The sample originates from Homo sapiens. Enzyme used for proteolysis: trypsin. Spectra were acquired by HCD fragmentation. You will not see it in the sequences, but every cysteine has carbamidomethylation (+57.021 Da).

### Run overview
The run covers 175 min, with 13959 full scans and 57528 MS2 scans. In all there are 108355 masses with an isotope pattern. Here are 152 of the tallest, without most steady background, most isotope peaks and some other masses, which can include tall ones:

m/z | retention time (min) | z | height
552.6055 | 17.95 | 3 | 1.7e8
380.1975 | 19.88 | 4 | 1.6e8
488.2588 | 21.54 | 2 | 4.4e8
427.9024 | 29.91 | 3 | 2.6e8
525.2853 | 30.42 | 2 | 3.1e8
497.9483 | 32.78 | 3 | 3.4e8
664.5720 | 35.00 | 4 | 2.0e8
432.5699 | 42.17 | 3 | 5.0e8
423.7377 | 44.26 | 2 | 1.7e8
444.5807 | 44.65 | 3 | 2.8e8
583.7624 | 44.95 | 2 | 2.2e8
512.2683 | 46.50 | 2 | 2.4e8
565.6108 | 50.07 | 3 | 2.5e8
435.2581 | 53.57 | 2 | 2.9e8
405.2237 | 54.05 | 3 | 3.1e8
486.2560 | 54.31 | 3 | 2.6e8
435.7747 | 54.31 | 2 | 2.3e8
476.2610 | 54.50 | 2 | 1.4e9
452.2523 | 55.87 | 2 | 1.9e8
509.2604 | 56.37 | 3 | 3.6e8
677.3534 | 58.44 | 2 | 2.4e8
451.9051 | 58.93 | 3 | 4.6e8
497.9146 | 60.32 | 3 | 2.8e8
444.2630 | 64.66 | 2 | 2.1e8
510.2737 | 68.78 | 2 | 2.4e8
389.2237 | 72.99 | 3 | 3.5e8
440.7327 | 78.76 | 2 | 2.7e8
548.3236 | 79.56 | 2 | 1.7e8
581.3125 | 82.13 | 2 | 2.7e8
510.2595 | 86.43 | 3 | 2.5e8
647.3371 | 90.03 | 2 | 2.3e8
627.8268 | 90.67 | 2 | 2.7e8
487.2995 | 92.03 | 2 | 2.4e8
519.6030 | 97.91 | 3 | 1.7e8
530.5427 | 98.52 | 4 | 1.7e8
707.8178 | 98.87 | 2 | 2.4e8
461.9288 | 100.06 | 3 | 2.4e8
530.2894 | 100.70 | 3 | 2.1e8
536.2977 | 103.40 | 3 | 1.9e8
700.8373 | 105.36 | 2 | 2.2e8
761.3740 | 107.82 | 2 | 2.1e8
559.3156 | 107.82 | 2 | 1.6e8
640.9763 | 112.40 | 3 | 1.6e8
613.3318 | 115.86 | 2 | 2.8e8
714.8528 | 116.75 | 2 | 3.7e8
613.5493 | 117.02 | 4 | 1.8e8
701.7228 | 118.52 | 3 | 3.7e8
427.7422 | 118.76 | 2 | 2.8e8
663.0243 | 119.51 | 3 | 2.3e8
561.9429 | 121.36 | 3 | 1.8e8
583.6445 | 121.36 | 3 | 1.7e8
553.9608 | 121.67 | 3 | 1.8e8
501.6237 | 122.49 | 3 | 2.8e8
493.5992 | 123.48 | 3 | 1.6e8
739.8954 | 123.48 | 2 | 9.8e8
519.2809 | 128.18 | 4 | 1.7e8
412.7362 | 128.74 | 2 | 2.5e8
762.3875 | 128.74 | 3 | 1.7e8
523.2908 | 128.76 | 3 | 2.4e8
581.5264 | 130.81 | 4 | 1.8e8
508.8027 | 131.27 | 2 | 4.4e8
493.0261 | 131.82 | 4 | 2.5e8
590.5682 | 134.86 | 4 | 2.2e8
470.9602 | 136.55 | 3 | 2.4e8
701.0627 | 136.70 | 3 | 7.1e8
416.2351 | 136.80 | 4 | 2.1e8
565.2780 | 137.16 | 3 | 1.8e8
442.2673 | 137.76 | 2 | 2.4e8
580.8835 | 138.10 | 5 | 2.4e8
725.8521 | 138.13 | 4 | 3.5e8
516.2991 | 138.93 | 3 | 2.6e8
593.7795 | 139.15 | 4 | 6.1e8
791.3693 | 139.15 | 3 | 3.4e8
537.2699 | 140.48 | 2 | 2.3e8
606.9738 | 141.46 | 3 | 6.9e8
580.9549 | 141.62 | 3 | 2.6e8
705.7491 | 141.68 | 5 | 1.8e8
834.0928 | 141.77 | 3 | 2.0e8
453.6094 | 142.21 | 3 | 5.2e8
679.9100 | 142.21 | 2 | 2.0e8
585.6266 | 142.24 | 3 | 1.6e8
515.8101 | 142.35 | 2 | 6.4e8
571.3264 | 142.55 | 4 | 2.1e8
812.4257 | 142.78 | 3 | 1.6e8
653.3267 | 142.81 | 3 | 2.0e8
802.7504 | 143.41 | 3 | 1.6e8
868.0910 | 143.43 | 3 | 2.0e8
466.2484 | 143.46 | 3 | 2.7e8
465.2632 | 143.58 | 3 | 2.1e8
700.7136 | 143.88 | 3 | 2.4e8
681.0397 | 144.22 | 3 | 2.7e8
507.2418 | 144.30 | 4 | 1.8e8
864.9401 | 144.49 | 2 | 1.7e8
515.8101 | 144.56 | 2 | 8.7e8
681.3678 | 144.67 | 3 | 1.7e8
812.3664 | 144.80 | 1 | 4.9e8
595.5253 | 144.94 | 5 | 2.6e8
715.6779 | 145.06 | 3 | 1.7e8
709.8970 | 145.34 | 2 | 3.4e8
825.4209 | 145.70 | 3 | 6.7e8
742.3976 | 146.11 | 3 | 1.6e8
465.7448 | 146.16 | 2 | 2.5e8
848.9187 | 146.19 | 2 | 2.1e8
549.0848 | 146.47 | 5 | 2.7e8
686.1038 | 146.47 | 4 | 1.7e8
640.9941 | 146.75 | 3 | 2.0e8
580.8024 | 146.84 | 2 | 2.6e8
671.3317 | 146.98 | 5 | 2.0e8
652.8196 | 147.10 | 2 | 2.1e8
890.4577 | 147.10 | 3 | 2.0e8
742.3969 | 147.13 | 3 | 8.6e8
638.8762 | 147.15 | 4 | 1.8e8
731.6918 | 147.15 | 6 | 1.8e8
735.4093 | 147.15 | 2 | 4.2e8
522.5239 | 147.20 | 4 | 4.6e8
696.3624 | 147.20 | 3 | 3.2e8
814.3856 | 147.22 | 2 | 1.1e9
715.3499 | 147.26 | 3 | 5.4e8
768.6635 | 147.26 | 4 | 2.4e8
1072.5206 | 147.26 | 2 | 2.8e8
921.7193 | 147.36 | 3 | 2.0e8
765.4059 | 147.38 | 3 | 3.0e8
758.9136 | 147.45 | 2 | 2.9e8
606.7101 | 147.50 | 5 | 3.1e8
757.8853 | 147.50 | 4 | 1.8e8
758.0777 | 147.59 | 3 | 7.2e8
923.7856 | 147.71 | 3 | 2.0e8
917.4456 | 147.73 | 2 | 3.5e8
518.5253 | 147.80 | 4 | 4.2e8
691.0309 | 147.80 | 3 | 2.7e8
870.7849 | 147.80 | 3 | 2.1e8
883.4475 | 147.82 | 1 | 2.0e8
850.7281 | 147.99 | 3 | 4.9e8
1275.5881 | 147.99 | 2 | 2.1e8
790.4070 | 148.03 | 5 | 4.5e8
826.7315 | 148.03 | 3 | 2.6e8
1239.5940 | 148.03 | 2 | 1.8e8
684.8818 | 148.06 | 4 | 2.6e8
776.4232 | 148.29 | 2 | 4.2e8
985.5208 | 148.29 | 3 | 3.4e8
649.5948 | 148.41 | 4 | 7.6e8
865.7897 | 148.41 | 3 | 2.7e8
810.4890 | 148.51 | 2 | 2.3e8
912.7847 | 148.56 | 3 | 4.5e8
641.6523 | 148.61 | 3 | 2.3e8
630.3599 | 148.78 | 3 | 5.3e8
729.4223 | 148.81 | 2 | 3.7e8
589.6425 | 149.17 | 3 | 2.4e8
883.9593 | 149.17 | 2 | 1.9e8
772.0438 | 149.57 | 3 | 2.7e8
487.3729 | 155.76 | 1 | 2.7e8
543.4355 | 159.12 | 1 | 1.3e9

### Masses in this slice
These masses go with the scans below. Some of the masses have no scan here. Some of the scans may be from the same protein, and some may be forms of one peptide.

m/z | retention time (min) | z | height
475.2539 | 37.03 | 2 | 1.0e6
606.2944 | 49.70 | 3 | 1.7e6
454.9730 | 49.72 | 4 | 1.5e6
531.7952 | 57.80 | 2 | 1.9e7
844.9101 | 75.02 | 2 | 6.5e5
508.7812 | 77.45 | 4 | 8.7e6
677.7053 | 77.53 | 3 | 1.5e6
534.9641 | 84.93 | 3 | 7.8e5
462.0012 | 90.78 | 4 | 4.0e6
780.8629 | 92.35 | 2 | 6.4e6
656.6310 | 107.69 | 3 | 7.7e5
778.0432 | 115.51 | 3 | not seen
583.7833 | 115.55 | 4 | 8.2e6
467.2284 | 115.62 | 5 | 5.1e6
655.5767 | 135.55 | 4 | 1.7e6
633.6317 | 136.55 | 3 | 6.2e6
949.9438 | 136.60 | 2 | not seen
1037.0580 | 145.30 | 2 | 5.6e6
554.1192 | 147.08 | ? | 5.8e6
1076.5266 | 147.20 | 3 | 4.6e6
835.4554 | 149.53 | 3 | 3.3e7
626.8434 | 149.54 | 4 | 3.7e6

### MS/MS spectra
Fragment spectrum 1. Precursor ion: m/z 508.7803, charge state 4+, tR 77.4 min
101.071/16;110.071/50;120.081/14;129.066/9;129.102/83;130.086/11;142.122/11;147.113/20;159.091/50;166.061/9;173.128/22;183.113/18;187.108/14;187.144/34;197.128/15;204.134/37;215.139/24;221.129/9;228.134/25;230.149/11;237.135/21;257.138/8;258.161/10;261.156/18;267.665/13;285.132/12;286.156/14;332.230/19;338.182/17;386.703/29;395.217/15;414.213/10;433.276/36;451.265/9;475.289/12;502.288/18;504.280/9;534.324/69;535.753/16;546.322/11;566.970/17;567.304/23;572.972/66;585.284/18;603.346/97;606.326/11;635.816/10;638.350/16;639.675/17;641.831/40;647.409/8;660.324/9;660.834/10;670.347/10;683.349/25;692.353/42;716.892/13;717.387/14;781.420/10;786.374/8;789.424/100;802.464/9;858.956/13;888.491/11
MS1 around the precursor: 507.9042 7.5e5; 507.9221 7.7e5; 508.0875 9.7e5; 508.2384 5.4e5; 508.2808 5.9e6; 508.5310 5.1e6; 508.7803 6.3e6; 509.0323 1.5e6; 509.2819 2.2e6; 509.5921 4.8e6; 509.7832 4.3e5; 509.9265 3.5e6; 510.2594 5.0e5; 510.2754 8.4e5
Fragment ions: 110.071 = Imm-H, 120.081 = Imm-F, 129.102 = y1-18, 130.086 = y1-17, 147.113 = y1, 187.108 = y2-17, 187.144 = a2, 197.128 = b2-18, 204.134 = y2, 215.139 = b2, 228.134 = internal IN, 230.149 = internal TK, 237.135 = internal VH, 257.138 = internal HF-28, 267.665 = y5^2, 285.132 = internal HF, 332.230 = y3, 338.182 = internal TVH, 433.276 = y4, 451.265 = b4, 534.324 = y5, 566.970 = b15^3, 567.304 = b15^3 isotope, 572.972 = y15^3, 639.675 = y17^3, 641.831 = b11^2, 647.409 = y6, 683.349 = b12-18^2, 692.353 = b12^2, 716.892 = y13^2, 781.420 = y14-18^2, 858.956 = y15^2
Peptide: ITVHFINRDGETLTTKGK selected as M+2 (firm, 99%)

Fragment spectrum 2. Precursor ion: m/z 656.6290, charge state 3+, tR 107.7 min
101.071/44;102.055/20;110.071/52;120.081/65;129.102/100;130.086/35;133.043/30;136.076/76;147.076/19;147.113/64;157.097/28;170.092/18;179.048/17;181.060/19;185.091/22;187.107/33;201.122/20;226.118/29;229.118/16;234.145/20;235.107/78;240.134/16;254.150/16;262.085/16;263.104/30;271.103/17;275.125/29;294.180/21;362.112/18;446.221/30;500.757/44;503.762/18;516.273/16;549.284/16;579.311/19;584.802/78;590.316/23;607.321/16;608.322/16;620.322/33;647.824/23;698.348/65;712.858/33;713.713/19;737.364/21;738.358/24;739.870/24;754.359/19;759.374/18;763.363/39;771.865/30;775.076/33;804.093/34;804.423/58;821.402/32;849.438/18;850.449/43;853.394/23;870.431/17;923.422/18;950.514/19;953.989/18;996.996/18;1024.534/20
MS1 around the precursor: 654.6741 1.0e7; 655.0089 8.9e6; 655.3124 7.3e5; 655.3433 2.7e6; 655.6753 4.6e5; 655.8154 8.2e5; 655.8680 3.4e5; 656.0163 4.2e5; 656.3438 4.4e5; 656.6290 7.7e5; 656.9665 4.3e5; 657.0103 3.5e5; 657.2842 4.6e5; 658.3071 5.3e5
Fragment ions: 101.071 = Imm-Q, 120.081 = Imm-F, 129.102 = y1-18, 130.086 = y1-17, 136.076 = Imm-Y, 147.113 = y1, 201.122 = y2-17, 235.107 = a2, 263.104 = b2, 590.316 = y11^2, 647.824 = y12^2, 698.348 = y13^2, 739.870 = y14-64^2, 771.865 = y14^2, 821.402 = y15-64^2, 853.394 = y15^2
Peptide: DFYM[Oxidation]TDSISRASQTMAK (good, 90%)

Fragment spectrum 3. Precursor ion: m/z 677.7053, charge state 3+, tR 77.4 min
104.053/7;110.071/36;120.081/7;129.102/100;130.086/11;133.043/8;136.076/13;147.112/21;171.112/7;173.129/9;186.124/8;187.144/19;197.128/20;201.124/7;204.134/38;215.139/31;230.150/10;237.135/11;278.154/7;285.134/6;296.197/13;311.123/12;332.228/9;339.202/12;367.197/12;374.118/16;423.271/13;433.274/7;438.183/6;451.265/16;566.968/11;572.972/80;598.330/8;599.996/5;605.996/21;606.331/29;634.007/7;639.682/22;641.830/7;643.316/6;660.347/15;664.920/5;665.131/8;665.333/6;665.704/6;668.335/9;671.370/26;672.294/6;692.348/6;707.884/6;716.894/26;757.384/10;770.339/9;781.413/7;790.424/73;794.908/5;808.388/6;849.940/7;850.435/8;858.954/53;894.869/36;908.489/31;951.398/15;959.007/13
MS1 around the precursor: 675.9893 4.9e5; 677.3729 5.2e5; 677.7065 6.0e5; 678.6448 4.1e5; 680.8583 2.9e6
Fragment ions: 110.071 = Imm-H, 120.081 = Imm-F, 129.102 = y1-18, 130.086 = y1-17, 147.112 = y1, 173.129 = internal TV-28, 186.124 = y2-18, 187.144 = a2, 197.128 = b2-18, 201.124 = internal TV, 204.134 = y2, 215.139 = b2, 230.150 = internal TK, 237.135 = internal VH, 285.134 = internal HF, 296.197 = b3-18, 332.228 = y3, 423.271 = a4, 433.274 = y4, 451.265 = b4, 572.972 = y15^3, 598.330 = b5, 605.996 = y16^3, 606.331 = y16^3 isotope, 641.830 = b11^2, 660.347 = y12^2, 671.370 = parent-18^3, 692.348 = b12^2, 707.884 = y13-18^2, 716.894 = y13^2, 781.413 = y14-18^2, 790.424 = y14^2, 849.940 = b15^2, 850.435 = y15-17^2, 858.954 = y15^2, 908.489 = y16^2, 959.007 = y17^2
Peptide: ITVHFINRDGETLTTKGK selected as M+1 (firm, 99%)

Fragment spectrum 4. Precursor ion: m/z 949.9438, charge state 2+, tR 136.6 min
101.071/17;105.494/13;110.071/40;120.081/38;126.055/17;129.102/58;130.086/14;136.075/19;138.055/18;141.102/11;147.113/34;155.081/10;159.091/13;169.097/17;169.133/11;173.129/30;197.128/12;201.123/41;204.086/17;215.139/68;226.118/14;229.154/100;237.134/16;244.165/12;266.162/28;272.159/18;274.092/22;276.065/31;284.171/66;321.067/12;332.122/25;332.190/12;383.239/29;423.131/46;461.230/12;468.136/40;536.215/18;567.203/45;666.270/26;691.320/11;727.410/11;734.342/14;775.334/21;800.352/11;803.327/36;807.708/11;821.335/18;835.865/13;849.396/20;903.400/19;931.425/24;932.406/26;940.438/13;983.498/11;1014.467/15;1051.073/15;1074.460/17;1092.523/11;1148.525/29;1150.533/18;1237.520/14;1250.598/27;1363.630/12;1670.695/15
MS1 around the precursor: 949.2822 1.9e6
Fragment ions: 101.071 = Imm-Q, 110.071 = Imm-H, 120.081 = Imm-F, 136.075 = Imm-Y, 226.118 = internal GAP, 229.154 = y2, 276.065 = b2, 423.131 = b3, 536.215 = b4, 800.352 = b14^2, 835.865 = b15^2, 940.438 = b7, 1250.598 = y12
Peptide: DCFIIYQGHHGDVGAPI (speculative, 35%)

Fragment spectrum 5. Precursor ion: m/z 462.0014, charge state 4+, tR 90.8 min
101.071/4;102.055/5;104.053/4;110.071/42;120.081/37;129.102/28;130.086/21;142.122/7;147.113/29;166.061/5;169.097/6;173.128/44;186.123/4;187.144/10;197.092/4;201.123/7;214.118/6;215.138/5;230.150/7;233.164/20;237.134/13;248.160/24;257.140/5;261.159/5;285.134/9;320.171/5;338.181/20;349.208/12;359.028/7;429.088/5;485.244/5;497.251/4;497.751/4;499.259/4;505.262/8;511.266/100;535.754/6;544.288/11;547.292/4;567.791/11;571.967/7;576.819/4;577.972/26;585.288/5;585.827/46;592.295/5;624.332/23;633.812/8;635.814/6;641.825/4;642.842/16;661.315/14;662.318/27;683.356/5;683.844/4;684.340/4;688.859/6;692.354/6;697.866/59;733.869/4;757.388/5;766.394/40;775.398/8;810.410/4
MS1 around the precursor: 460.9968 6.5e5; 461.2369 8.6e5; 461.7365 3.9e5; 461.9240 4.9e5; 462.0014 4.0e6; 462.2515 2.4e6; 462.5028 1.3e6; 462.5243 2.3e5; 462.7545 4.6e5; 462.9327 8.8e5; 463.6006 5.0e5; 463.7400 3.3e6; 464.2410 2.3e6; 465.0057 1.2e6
Fragment ions: 102.055 = Imm-E, 110.071 = Imm-H, 120.081 = Imm-F, 129.102 = y1-18, 130.086 = y1-17, 147.113 = y1, 173.128 = internal TV-28, 187.144 = a2, 201.123 = internal TV, 215.138 = b2, 230.150 = y2-18, 233.164 = internal FI-28, 237.134 = internal VH, 248.160 = y2, 257.140 = internal HF-28, 261.159 = internal FI, 285.134 = internal HF, 338.181 = y6-17^2, 349.208 = y3, 499.259 = internal INRD, 511.266 = y13^3, 544.288 = y14^3, 567.791 = y10^2, 577.972 = y15^3, 624.332 = y11^2, 641.825 = b11^2, 683.844 = b12-17^2, 684.340 = b12-17^2 isotope, 688.859 = y12-18^2, 692.354 = b12^2, 697.866 = y12^2, 757.388 = y13-18^2, 766.394 = y13^2
Peptide: ITVHFINRDGETLTTK (firm, 99%)

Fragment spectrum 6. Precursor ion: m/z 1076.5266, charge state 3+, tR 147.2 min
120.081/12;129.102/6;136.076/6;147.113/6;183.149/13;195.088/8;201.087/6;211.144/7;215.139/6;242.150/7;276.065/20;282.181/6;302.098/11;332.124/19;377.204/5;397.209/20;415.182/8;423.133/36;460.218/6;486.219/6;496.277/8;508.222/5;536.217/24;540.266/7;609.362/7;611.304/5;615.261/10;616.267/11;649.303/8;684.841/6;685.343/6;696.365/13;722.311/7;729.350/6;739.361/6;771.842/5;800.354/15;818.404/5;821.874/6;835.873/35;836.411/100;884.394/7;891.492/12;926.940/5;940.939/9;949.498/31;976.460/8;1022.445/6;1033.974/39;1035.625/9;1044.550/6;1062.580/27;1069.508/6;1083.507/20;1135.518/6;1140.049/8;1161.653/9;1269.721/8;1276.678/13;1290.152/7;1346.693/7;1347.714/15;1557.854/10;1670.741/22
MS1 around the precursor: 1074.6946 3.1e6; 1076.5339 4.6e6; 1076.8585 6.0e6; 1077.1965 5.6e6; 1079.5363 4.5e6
Fragment ions: 120.081 = Imm-F, 129.102 = y1-18, 136.076 = Imm-Y, 147.113 = y1, 183.149 = internal PI-28, 195.088 = internal GH, 211.144 = internal PI, 276.065 = b2, 282.181 = internal API, 377.204 = y3, 397.209 = internal PIAD, 423.133 = b3, 460.218 = internal PGAAY, 496.277 = internal PIADV, 508.222 = a4, 536.217 = b4, 540.266 = y4, 609.362 = internal PIADVI, 611.304 = y5, 649.303 = b5, 722.311 = b12^2, 739.361 = y7, 771.842 = b13^2, 800.354 = b14^2, 818.404 = y8-18, 835.873 = b15^2, 836.411 = y8, 884.394 = b16^2, 940.939 = b17^2, 949.498 = y9, 976.460 = b18^2, 1033.974 = b19^2, 1062.580 = y10, 1083.507 = b20^2, 1140.049 = b21^2, 1161.653 = y11, 1276.678 = y12, 1290.152 = y25^2, 1346.693 = y26^2, 1347.714 = y13, 1557.854 = y15, 1670.741 = b15
Peptide: DCFIIYQGHHGDVGAPIADVILPGAAYTEK (firm, 99%)

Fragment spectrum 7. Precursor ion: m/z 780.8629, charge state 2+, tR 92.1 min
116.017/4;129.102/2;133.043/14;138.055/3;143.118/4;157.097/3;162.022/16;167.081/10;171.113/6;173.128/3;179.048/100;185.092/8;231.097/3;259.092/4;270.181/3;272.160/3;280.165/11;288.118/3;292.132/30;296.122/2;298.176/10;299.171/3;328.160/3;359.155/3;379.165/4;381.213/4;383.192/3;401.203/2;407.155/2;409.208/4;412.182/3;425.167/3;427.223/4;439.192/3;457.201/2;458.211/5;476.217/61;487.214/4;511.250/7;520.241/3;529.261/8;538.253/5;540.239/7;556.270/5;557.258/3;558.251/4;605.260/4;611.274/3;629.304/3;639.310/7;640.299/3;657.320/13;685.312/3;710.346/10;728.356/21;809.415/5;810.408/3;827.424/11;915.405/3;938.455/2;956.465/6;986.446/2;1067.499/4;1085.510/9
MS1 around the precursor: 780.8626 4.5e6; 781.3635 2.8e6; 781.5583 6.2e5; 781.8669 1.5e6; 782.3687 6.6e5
Fragment ions: 133.043 = Imm-C(cam), 143.118 = a2, 157.097 = internal PS-28, 167.081 = internal PS-18, 171.113 = b2, 179.048 = y1, 185.092 = internal PS, 231.097 = internal TE, 259.092 = internal EE, 272.160 = b3, 280.165 = internal PSI-18, 288.118 = internal TEG, 292.132 = y2, 298.176 = internal PSI, 299.171 = internal QAV, 328.160 = internal GAQA, 359.155 = internal TEGA, 379.165 = y3, 383.192 = b4-18, 401.203 = b4, 458.211 = y4-18, 476.217 = y4, 511.250 = b6-18, 529.261 = b6, 605.260 = y5, 639.310 = b7-18, 640.299 = b7-17, 657.320 = b7, 710.346 = b8-18, 728.356 = b8, 809.415 = b9-18, 827.424 = b9, 938.455 = b10-18, 956.465 = b10, 1067.499 = b11-18, 1085.510 = b11
Peptide: AVTEGAQAVEEPSIC (firm, 99%)

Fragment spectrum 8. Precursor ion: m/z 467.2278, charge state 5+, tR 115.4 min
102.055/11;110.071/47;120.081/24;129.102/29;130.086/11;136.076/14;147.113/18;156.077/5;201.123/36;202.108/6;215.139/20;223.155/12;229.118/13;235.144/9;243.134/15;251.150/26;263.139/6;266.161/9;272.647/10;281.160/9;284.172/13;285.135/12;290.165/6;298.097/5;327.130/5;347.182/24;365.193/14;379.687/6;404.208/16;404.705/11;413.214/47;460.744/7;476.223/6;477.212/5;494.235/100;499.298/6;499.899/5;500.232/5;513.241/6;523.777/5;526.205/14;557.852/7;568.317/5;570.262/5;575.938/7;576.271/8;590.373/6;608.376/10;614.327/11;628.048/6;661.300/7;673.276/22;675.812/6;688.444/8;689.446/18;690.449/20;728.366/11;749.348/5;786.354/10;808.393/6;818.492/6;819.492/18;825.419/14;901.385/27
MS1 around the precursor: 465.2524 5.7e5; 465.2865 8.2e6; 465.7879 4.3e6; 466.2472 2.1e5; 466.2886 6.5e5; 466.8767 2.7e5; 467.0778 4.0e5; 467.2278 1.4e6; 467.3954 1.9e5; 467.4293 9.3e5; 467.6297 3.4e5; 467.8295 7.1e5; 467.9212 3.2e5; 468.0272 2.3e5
Fragment ions: 102.055 = Imm-E, 110.071 = Imm-H, 120.081 = Imm-F, 129.102 = y1-18, 130.086 = y1-17, 147.113 = y1, 201.123 = internal ID-28, 215.139 = internal EI-28, 223.155 = a2, 229.118 = internal ID, 243.134 = internal EI, 251.150 = b2, 266.161 = y2-18, 284.172 = y2, 285.135 = internal FH, 298.097 = internal HC, 327.130 = internal DPN, 347.182 = b3-18, 365.193 = b3, 404.208 = y7-18^2, 404.705 = y7-17^2, 413.214 = y7^2, 476.223 = b4-18, 477.212 = b4-17, 494.235 = b4, 499.298 = y4, 499.899 = y12^3, 500.232 = y12^3 isotope, 513.241 = internal DLFH, 526.205 = internal HCID, 575.938 = y14^3, 576.271 = y14^3 isotope, 614.327 = y5, 675.812 = y11^2, 728.366 = y6, 749.348 = y12^2, 808.393 = y7-17, 825.419 = y7
Peptide: HLNEIDLFHCIDPNDSKHK (firm, 99%)

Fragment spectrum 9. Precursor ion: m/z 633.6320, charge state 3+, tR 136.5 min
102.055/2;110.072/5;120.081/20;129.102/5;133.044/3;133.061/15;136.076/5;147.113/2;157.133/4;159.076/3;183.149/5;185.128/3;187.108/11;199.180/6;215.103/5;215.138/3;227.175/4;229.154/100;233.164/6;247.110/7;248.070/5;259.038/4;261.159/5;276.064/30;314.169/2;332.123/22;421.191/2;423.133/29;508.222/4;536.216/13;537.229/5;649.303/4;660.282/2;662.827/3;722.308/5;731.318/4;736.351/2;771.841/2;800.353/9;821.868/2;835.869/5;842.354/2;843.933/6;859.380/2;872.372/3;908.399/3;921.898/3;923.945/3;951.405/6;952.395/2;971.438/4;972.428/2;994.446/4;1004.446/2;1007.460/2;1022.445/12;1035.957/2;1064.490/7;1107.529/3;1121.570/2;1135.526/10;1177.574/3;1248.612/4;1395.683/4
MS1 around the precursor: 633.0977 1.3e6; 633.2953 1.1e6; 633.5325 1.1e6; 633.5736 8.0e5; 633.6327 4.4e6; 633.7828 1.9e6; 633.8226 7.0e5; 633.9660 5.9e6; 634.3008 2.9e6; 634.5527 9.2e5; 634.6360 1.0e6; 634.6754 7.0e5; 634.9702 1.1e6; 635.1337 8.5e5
Relative to scan 6, this peptide measures about 1328.68 Da lighter. Shared peaks include that scan's b2, b3, b4, b5, b12^2, b13^2, b14^2 and b15^2.
Fragment ions: 110.072 = Imm-H, 120.081 = Imm-F, 133.044 = Imm-C(cam), 136.076 = Imm-Y, 187.108 = internal DV-28, 199.180 = internal II-28, 215.103 = internal DV, 227.175 = internal II, 229.154 = y2, 233.164 = internal FI-28, 248.070 = a2, 261.159 = internal FI, 276.064 = b2, 421.191 = internal CFI, 423.133 = b3, 508.222 = a4, 536.216 = b4, 649.303 = b5, 722.308 = b12^2, 771.841 = b13^2, 800.353 = b14^2, 835.869 = b15^2
Peptide: DCFIIYQGHHGDVGAPI (firm, 99%)

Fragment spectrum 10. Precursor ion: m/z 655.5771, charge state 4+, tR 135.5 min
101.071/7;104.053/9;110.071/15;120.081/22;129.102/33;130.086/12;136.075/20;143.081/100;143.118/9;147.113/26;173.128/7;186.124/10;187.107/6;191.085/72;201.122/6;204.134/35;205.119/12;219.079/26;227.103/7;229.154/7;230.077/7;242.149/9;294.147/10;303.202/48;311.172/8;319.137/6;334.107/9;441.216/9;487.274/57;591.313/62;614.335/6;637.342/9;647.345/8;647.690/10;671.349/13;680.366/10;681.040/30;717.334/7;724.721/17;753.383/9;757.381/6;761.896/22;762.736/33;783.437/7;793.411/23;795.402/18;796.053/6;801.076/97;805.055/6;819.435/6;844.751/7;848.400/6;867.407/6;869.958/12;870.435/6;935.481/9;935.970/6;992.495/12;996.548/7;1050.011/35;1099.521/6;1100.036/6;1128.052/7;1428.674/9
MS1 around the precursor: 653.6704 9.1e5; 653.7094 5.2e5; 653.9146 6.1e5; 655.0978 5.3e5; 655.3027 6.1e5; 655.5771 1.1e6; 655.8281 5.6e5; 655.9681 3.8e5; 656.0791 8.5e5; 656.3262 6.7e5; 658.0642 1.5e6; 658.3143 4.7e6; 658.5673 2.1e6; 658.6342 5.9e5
Fragment ions: 101.071 = Imm-Q, 104.053 = Imm-M, 129.102 = y1-18, 130.086 = y1-17, 147.113 = y1, 173.128 = internal TV-28, 186.124 = y2-18, 187.107 = y2-17, 191.085 = a2, 201.122 = internal TV, 204.134 = y2, 219.079 = b2, 227.103 = internal PE, 230.077 = internal DN, 303.202 = y3, 334.107 = b3, 487.274 = y9^2, 614.335 = y17^3, 680.366 = y13^2, 681.040 = y19^3, 724.721 = y20^3, 762.736 = y21^3, 793.411 = y15^2, 801.076 = y22^3, 844.751 = y23^3
Peptide: SMDNMTVRVPETVADARQSIDVGK (firm, 99%)

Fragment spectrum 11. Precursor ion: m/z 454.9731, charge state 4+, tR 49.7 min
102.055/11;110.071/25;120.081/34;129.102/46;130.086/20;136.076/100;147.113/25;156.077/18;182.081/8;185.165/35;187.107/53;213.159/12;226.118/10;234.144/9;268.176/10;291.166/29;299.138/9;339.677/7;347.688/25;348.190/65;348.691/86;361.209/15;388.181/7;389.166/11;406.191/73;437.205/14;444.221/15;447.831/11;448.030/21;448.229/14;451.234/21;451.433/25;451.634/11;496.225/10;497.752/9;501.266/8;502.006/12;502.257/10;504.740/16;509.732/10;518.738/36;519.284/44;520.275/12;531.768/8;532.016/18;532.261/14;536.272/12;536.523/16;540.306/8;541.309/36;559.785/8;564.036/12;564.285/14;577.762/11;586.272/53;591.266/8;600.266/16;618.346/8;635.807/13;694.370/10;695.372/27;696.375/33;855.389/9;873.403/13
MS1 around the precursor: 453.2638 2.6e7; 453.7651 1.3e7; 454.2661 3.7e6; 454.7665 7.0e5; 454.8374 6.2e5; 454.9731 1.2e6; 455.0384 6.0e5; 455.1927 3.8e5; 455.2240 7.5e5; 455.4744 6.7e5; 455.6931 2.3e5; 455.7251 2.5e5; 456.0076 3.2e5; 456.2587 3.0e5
Fragment ions: 102.055 = Imm-E, 129.102 = y1-18, 130.086 = y1-17, 136.076 = Imm-Y, 147.113 = y1, 234.144 = y2, 291.166 = y3, 388.181 = y4-18, 389.166 = y4-17, 406.191 = y4, 437.205 = b8^2, 444.221 = b4, 501.266 = y5-18, 509.732 = b9-18^2, 518.738 = b9^2, 591.266 = b10-18^2, 600.266 = b10^2, 618.346 = y6, 855.389 = b8-18, 873.403 = b8
Peptide: TRADKEGDYYVLN[Deamidated]GSK (firm, 99%)

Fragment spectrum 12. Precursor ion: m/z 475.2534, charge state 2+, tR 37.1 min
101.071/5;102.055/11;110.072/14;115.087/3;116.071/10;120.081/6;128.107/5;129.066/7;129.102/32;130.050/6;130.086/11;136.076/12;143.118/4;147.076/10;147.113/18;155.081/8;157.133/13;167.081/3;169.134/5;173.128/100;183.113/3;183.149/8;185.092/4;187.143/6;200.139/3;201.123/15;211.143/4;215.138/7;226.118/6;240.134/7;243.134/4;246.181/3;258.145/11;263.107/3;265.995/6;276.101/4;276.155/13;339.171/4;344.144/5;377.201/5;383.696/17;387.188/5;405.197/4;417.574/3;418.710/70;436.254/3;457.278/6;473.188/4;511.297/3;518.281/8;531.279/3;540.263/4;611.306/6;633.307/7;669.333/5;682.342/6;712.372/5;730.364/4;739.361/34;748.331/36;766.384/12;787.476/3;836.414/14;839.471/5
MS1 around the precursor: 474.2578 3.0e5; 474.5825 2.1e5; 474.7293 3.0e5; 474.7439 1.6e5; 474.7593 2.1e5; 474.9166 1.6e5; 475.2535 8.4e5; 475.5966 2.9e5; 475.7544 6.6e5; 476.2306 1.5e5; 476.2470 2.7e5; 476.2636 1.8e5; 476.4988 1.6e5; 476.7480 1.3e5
Against scan 6, the neutral mass is about 2278.07 Da lighter. Shared peaks include scan 6's y1, y3, y4, y5, y7 and y8.
Fragment ions: 102.055 = Imm-E, 129.102 = y1-18, 130.086 = y1-17, 136.076 = Imm-Y, 147.113 = y1, 183.149 = a2, 211.143 = b2, 226.118 = internal PGA, 258.145 = y2-18, 276.155 = y2, 377.201 = y3, 418.710 = y8^2, 540.263 = y4, 611.306 = y5, 682.342 = y6, 739.361 = y7, 836.414 = y8
Peptide: LPGAAYTEK (firm, 99%)

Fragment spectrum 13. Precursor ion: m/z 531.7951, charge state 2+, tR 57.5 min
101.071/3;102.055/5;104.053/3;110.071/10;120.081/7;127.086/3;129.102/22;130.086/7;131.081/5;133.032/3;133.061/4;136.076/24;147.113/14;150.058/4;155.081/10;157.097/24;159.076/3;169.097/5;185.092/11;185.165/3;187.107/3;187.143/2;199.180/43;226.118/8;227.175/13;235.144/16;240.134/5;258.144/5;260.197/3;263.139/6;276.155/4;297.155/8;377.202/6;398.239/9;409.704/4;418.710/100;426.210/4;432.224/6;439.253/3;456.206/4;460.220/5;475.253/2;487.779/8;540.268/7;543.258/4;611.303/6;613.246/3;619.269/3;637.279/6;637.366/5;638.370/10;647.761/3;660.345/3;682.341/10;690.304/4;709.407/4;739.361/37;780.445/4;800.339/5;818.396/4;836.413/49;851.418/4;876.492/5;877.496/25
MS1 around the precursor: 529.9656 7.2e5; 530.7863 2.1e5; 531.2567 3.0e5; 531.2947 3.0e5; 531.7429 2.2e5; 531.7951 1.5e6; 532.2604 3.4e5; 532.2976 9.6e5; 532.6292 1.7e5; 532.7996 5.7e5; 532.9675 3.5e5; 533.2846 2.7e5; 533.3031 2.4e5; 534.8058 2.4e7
Relative to scan 12, the neutral mass is about 113.08 Da heavier. Recurring here: scan 12's y2, y3, y4, y5, y6, y7, y8 and y8^2.
Fragment ions: 102.055 = Imm-E, 127.086 = internal PG-28, 129.102 = y1-18, 130.086 = y1-17, 136.076 = Imm-Y, 147.113 = y1, 155.081 = internal PG, 199.180 = a2, 226.118 = internal PGA, 227.175 = b2, 258.144 = y2-18, 276.155 = y2, 297.155 = internal PGAA, 377.202 = y3, 409.704 = y8-18^2, 418.710 = y8^2, 460.220 = internal PGAAY, 475.253 = y9^2, 540.268 = y4, 611.303 = y5, 682.341 = y6, 739.361 = y7, 818.396 = y8-18, 836.413 = y8
Peptide: ILPGAAYTEK (firm, 99%)

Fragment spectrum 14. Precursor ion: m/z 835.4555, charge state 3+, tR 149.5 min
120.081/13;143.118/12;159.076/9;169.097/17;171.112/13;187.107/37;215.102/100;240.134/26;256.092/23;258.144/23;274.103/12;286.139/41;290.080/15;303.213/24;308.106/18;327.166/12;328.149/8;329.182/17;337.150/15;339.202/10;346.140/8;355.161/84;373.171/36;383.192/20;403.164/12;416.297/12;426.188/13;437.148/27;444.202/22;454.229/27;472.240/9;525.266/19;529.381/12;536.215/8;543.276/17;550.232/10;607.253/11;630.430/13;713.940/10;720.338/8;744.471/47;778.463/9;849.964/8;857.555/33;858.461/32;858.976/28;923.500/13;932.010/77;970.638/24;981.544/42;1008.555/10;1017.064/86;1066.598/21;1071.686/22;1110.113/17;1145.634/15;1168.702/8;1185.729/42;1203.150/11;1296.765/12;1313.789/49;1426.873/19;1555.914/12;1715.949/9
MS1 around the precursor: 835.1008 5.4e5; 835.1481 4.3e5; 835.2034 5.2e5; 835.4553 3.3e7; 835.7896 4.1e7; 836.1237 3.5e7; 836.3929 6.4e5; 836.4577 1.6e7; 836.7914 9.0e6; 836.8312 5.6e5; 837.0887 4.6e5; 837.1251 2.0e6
Fragment ions: 120.081 = Imm-F, 143.118 = internal VA-28, 159.076 = internal AS, 171.112 = internal VA, 187.107 = a2, 215.102 = b2, 256.092 = internal DAS-18, 258.144 = a3, 274.103 = internal DAS, 286.139 = b3, 290.080 = internal CE, 303.213 = y2, 308.106 = internal FC, 329.182 = internal NTL, 355.161 = b4-18, 373.171 = b4, 403.164 = internal CEI, 416.297 = y3, 437.148 = internal FCE, 454.229 = b5-18, 472.240 = b5, 525.266 = b6-18, 529.381 = y4, 536.215 = internal VFCE, 543.276 = b6, 550.232 = internal FCEI, 630.430 = y5, 713.940 = y12^2, 744.471 = y6, 778.463 = y13^2, 849.964 = y14-17^2, 857.555 = y7, 923.500 = y15-17^2, 932.010 = y15^2, 970.638 = y8, 981.544 = y16^2, 1008.555 = y17-17^2, 1017.064 = y17^2, 1066.598 = y18^2, 1071.686 = y9, 1110.113 = y19^2, 1145.634 = y20^2, 1168.702 = y10-17, 1185.729 = y10, 1203.150 = y21^2, 1296.765 = y11-17, 1313.789 = y11, 1426.873 = y12, 1555.914 = y13, 1715.949 = y14
Peptide: VDASVAVFCEIQNTLINTLIRK (firm, 99%)

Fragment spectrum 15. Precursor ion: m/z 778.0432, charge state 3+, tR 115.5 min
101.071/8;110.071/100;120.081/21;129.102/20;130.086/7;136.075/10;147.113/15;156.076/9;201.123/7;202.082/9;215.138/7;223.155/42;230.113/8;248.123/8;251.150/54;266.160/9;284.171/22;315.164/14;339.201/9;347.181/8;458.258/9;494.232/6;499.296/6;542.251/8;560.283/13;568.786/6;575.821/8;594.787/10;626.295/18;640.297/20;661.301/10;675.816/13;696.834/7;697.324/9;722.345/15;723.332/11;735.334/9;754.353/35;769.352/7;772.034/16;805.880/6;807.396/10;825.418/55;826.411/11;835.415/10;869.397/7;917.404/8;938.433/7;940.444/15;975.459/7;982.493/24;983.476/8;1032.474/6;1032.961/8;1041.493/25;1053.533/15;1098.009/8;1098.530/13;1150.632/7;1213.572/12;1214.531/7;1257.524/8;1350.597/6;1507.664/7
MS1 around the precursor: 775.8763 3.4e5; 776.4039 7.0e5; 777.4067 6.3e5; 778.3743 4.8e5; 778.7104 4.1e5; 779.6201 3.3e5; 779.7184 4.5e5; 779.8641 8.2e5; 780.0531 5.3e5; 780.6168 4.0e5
The same neutral mass as scan 8, at another charge and at about the same time. The peaks in common include scan 8's b2, b4, y1, y2, y4, y7 and y11^2.
Fragment ions: 110.071 = Imm-H, 120.081 = Imm-F, 129.102 = y1-18, 130.086 = y1-17, 147.113 = y1, 223.155 = a2, 251.150 = b2, 266.160 = y2-18, 284.171 = y2, 347.181 = b3-18, 494.232 = b4, 499.296 = y4, 560.283 = b9^2, 640.297 = b10^2, 675.816 = y11^2, 696.834 = b11^2, 722.345 = b6, 754.353 = b12^2, 772.034 = parent-18^3, 805.880 = y13^2, 807.396 = y7-18, 825.418 = y7, 835.415 = b7, 917.404 = b15^2, 940.444 = y8, 975.459 = y16-18^2, 982.493 = b8, 1032.474 = y17-18^2, 1032.961 = y17-17^2, 1041.493 = y17^2, 1053.533 = y9, 1098.009 = y18^2, 1213.572 = y10, 1350.597 = y11
Peptide: HLNEIDLFHCIDPNDSKHK (firm, 99%)

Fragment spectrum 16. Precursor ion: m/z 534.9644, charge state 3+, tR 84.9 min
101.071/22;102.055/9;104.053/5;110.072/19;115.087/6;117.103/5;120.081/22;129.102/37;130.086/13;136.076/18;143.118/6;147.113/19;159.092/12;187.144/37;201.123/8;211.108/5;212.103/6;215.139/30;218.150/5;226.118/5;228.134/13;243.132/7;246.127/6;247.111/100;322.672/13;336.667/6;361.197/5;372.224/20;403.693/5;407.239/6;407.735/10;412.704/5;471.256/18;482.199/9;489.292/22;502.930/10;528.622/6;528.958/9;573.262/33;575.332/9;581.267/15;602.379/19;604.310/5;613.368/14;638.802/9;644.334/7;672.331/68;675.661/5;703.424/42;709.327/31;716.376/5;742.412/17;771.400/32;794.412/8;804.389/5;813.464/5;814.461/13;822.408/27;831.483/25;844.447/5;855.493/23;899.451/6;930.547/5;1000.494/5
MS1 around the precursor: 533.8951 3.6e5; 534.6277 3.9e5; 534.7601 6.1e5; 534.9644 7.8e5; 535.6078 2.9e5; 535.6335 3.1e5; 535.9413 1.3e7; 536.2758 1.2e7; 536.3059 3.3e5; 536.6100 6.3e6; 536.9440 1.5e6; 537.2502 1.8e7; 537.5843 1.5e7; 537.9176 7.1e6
Fragment ions: 101.071 = Imm-Q, 102.055 = Imm-E, 129.102 = y1-18, 130.086 = y1-17, 147.113 = y1, 159.092 = Imm-W, 336.667 = b6^2, 407.239 = y6-18^2, 407.735 = y6-17^2, 489.292 = y3, 528.622 = parent-18^3, 528.958 = parent-17^3, 573.262 = b5, 602.379 = y4, 644.334 = a6, 672.331 = b6, 703.424 = y5, 771.400 = b7, 813.464 = y6-18, 814.461 = y6-17, 831.483 = y6, 899.451 = b8, 930.547 = y7, 1000.494 = b9
Peptide: ADRTEVVQTLWRK selected as M+1 (firm, 99%)

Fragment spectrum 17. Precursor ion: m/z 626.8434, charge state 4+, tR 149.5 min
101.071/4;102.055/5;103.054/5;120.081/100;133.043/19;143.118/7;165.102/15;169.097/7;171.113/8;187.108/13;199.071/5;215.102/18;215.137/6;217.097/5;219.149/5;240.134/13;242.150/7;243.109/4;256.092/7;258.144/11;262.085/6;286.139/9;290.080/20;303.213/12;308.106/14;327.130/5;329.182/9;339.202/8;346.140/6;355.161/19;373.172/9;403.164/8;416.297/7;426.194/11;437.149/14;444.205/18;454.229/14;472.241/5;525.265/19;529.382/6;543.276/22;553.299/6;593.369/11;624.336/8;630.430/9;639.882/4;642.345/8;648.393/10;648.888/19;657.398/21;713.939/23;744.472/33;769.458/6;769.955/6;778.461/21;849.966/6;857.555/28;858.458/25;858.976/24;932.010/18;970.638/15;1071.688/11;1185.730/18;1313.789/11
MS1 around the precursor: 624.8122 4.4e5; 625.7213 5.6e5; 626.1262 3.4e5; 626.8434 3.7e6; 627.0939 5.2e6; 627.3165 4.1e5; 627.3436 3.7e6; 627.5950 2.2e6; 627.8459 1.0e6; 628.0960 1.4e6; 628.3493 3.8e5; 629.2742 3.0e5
The same neutral mass as scan 14, in a different charge state and at about the same time. Shared peaks include scan 14's y7, y8, y9, y10, y11, y12^2, y13^2 and y15^2.
Fragment ions: 101.071 = Imm-Q, 102.055 = Imm-E, 120.081 = Imm-F, 133.043 = Imm-C(cam), 143.118 = internal VA-28, 171.113 = internal VA, 187.108 = a2, 215.102 = b2, 215.137 = internal TL, 242.150 = internal IQ, 243.109 = internal QN, 258.144 = a3, 262.085 = internal CE-28, 286.139 = b3, 290.080 = internal CE, 303.213 = y2, 308.106 = internal FC, 329.182 = internal NTL, 355.161 = b4-18, 373.172 = b4, 403.164 = internal CEI, 416.297 = y3, 437.149 = internal FCE, 454.229 = b5-18, 472.241 = b5, 525.265 = b6-18, 529.382 = y4, 543.276 = b6, 593.369 = y10^2, 624.336 = b7-18, 630.430 = y5, 642.345 = b7, 648.393 = y11-18^2, 648.888 = y11-17^2, 657.398 = y11^2, 713.939 = y12^2, 744.472 = y6, 769.458 = y13-18^2, 769.955 = y13-17^2, 778.461 = y13^2, 849.966 = y14-17^2, 857.555 = y7, 932.010 = y15^2, 970.638 = y8, 1071.688 = y9, 1185.730 = y10, 1313.789 = y11
Peptide: VDASVAVFCEIQNTLINTLIRK (firm, 99%)

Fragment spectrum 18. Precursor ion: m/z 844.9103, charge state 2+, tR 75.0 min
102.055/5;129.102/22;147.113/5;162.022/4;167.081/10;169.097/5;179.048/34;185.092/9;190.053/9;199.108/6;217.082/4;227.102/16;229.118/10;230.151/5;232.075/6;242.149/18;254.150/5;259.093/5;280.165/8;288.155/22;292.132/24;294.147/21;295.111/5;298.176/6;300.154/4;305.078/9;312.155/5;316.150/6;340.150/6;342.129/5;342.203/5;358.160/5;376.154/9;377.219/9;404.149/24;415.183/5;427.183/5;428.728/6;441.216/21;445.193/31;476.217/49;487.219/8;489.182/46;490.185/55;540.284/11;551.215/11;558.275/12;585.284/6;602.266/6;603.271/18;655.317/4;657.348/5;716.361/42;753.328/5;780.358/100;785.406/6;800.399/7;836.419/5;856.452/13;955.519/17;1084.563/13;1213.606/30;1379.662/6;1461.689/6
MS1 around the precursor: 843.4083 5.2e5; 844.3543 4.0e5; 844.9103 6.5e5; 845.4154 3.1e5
Against scan 7, this peptide measures about 128.09 Da heavier. Recurring here: scan 7's y1, y2 and y4. Moved by the same mass: that scan's b6 to 657.348 (b7 here), b7 to 785.406 (b8 here), b8 to 856.452 (b9 here), b9 to 955.519 (b10 here), b10 to 1084.563 (b11 here).
Fragment ions: 102.055 = Imm-E, 179.048 = y1, 280.165 = internal PSI-18, 292.132 = y2, 298.176 = internal PSI, 300.154 = internal AVE, 340.150 = internal VEE-18, 358.160 = internal VEE, 428.728 = b9^2, 476.217 = y4, 657.348 = b7, 785.406 = b8, 856.452 = b9, 955.519 = b10, 1084.563 = b11, 1213.606 = b12
Peptide: KAVTEGAQAVEEPSIC (firm, 99%)

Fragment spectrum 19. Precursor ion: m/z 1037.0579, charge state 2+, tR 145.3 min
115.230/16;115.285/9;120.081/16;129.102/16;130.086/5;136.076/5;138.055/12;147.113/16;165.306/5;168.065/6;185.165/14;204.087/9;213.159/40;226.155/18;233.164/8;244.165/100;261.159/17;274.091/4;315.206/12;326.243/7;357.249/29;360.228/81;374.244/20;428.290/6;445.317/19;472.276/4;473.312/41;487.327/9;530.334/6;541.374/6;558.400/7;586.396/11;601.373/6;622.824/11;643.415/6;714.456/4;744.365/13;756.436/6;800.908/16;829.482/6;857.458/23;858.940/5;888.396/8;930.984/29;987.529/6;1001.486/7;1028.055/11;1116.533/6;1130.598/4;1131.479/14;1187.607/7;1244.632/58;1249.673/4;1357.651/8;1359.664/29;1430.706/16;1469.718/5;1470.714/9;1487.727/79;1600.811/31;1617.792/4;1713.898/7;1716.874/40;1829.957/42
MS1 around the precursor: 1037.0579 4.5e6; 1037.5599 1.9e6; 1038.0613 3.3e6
Fragment ions: 120.081 = Imm-F, 129.102 = y1-18, 130.086 = y1-17, 147.113 = y1, 185.165 = a2, 213.159 = b2, 226.155 = y2-18, 233.164 = internal LF-28, 244.165 = y2, 261.159 = internal LF, 357.249 = y3, 360.228 = b3, 374.244 = internal LFL, 445.317 = a4, 472.276 = y4, 473.312 = b4, 487.327 = internal LFLL, 558.400 = a5, 586.396 = b5, 622.824 = y11^2, 643.415 = b6, 714.456 = b7, 744.365 = y14^2, 756.436 = y6, 800.908 = y15^2, 829.482 = b8, 857.458 = y16^2, 858.940 = b16^2, 930.984 = y17^2, 987.529 = y18^2, 1028.055 = parent-18^2, 1130.598 = y9, 1244.632 = y11, 1359.664 = y12, 1430.706 = y13, 1469.718 = y14-18, 1470.714 = y14-18 isotope, 1487.727 = y14, 1600.811 = y15, 1713.898 = y16, 1716.874 = b16, 1829.957 = b17
Peptide: VLFLLGADGGCITRQDLPK (firm, 99%)

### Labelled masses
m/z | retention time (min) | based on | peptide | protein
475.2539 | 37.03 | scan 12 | LPGAAYTEK | NDUFS1
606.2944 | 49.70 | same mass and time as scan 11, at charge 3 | TRADKEGDYYVLN[Deamidated]GSK | ACADSB
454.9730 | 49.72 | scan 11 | TRADKEGDYYVLN[Deamidated]GSK | ACADSB
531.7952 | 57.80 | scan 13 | ILPGAAYTEK | NDUFS1
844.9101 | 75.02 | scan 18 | KAVTEGAQAVEEPSIC | NDUFS1
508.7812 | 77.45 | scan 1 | ITVHFINRDGETLTTKGK selected as M+2 | FDX1
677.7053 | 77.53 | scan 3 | ITVHFINRDGETLTTKGK selected as M+1 | FDX1
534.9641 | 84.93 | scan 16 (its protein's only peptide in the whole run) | ADRTEVVQTLWRK selected as M+1 | METTL17 (rests on one peptide)
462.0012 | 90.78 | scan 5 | ITVHFINRDGETLTTK | FDX1
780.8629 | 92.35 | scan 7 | AVTEGAQAVEEPSIC | NDUFS1
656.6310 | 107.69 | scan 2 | DFYM[Oxidation]TDSISRASQTMAK | NDUFS1
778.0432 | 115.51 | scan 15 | HLNEIDLFHCIDPNDSKHK | PTGES3
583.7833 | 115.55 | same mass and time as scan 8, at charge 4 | HLNEIDLFHCIDPNDSKHK | PTGES3
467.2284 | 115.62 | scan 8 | HLNEIDLFHCIDPNDSKHK | PTGES3
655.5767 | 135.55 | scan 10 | SMDNMTVRVPETVADARQSIDVGK | FDX1
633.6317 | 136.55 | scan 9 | DCFIIYQGHHGDVGAPI | NDUFS1
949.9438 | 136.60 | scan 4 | DCFIIYQGHHGDVGAPI (only a guess) | NDUFS1, if the peptide is right
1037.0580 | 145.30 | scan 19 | VLFLLGADGGCITRQDLPK | NDUFS1
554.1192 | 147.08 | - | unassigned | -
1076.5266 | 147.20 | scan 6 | DCFIIYQGHHGDVGAPIADVILPGAAYTEK | NDUFS1
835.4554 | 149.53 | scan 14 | VDASVAVFCEIQNTLINTLIRK | ACADSB
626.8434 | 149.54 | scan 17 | VDASVAVFCEIQNTLINTLIRK | ACADSB

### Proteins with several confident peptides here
- Scans 1, 3, 5 and 10: 3 peptides of Adrenodoxin, mitochondrial (FDX1, P10109). These scans cover residues 67-84 and 159-182 of its 184 residues.
- Scans 2, 6, 7, 9, 12, 13, 18 and 19: 8 peptides of NADH-ubiquinone oxidoreductase 75 kDa subunit, mitochondrial (NDUFS1, P28331). These scans cover residues 544-592, 693-709 and 712-727 of its 727 residues. Scan 4 may belong here too.
- Scans 11, 14 and 17: 2 peptides of Short/branched chain specific acyl-CoA dehydrogenase, mitochondrial (ACADSB, P45954). These scans cover residues 131-152 and 190-205 of its 432 residues.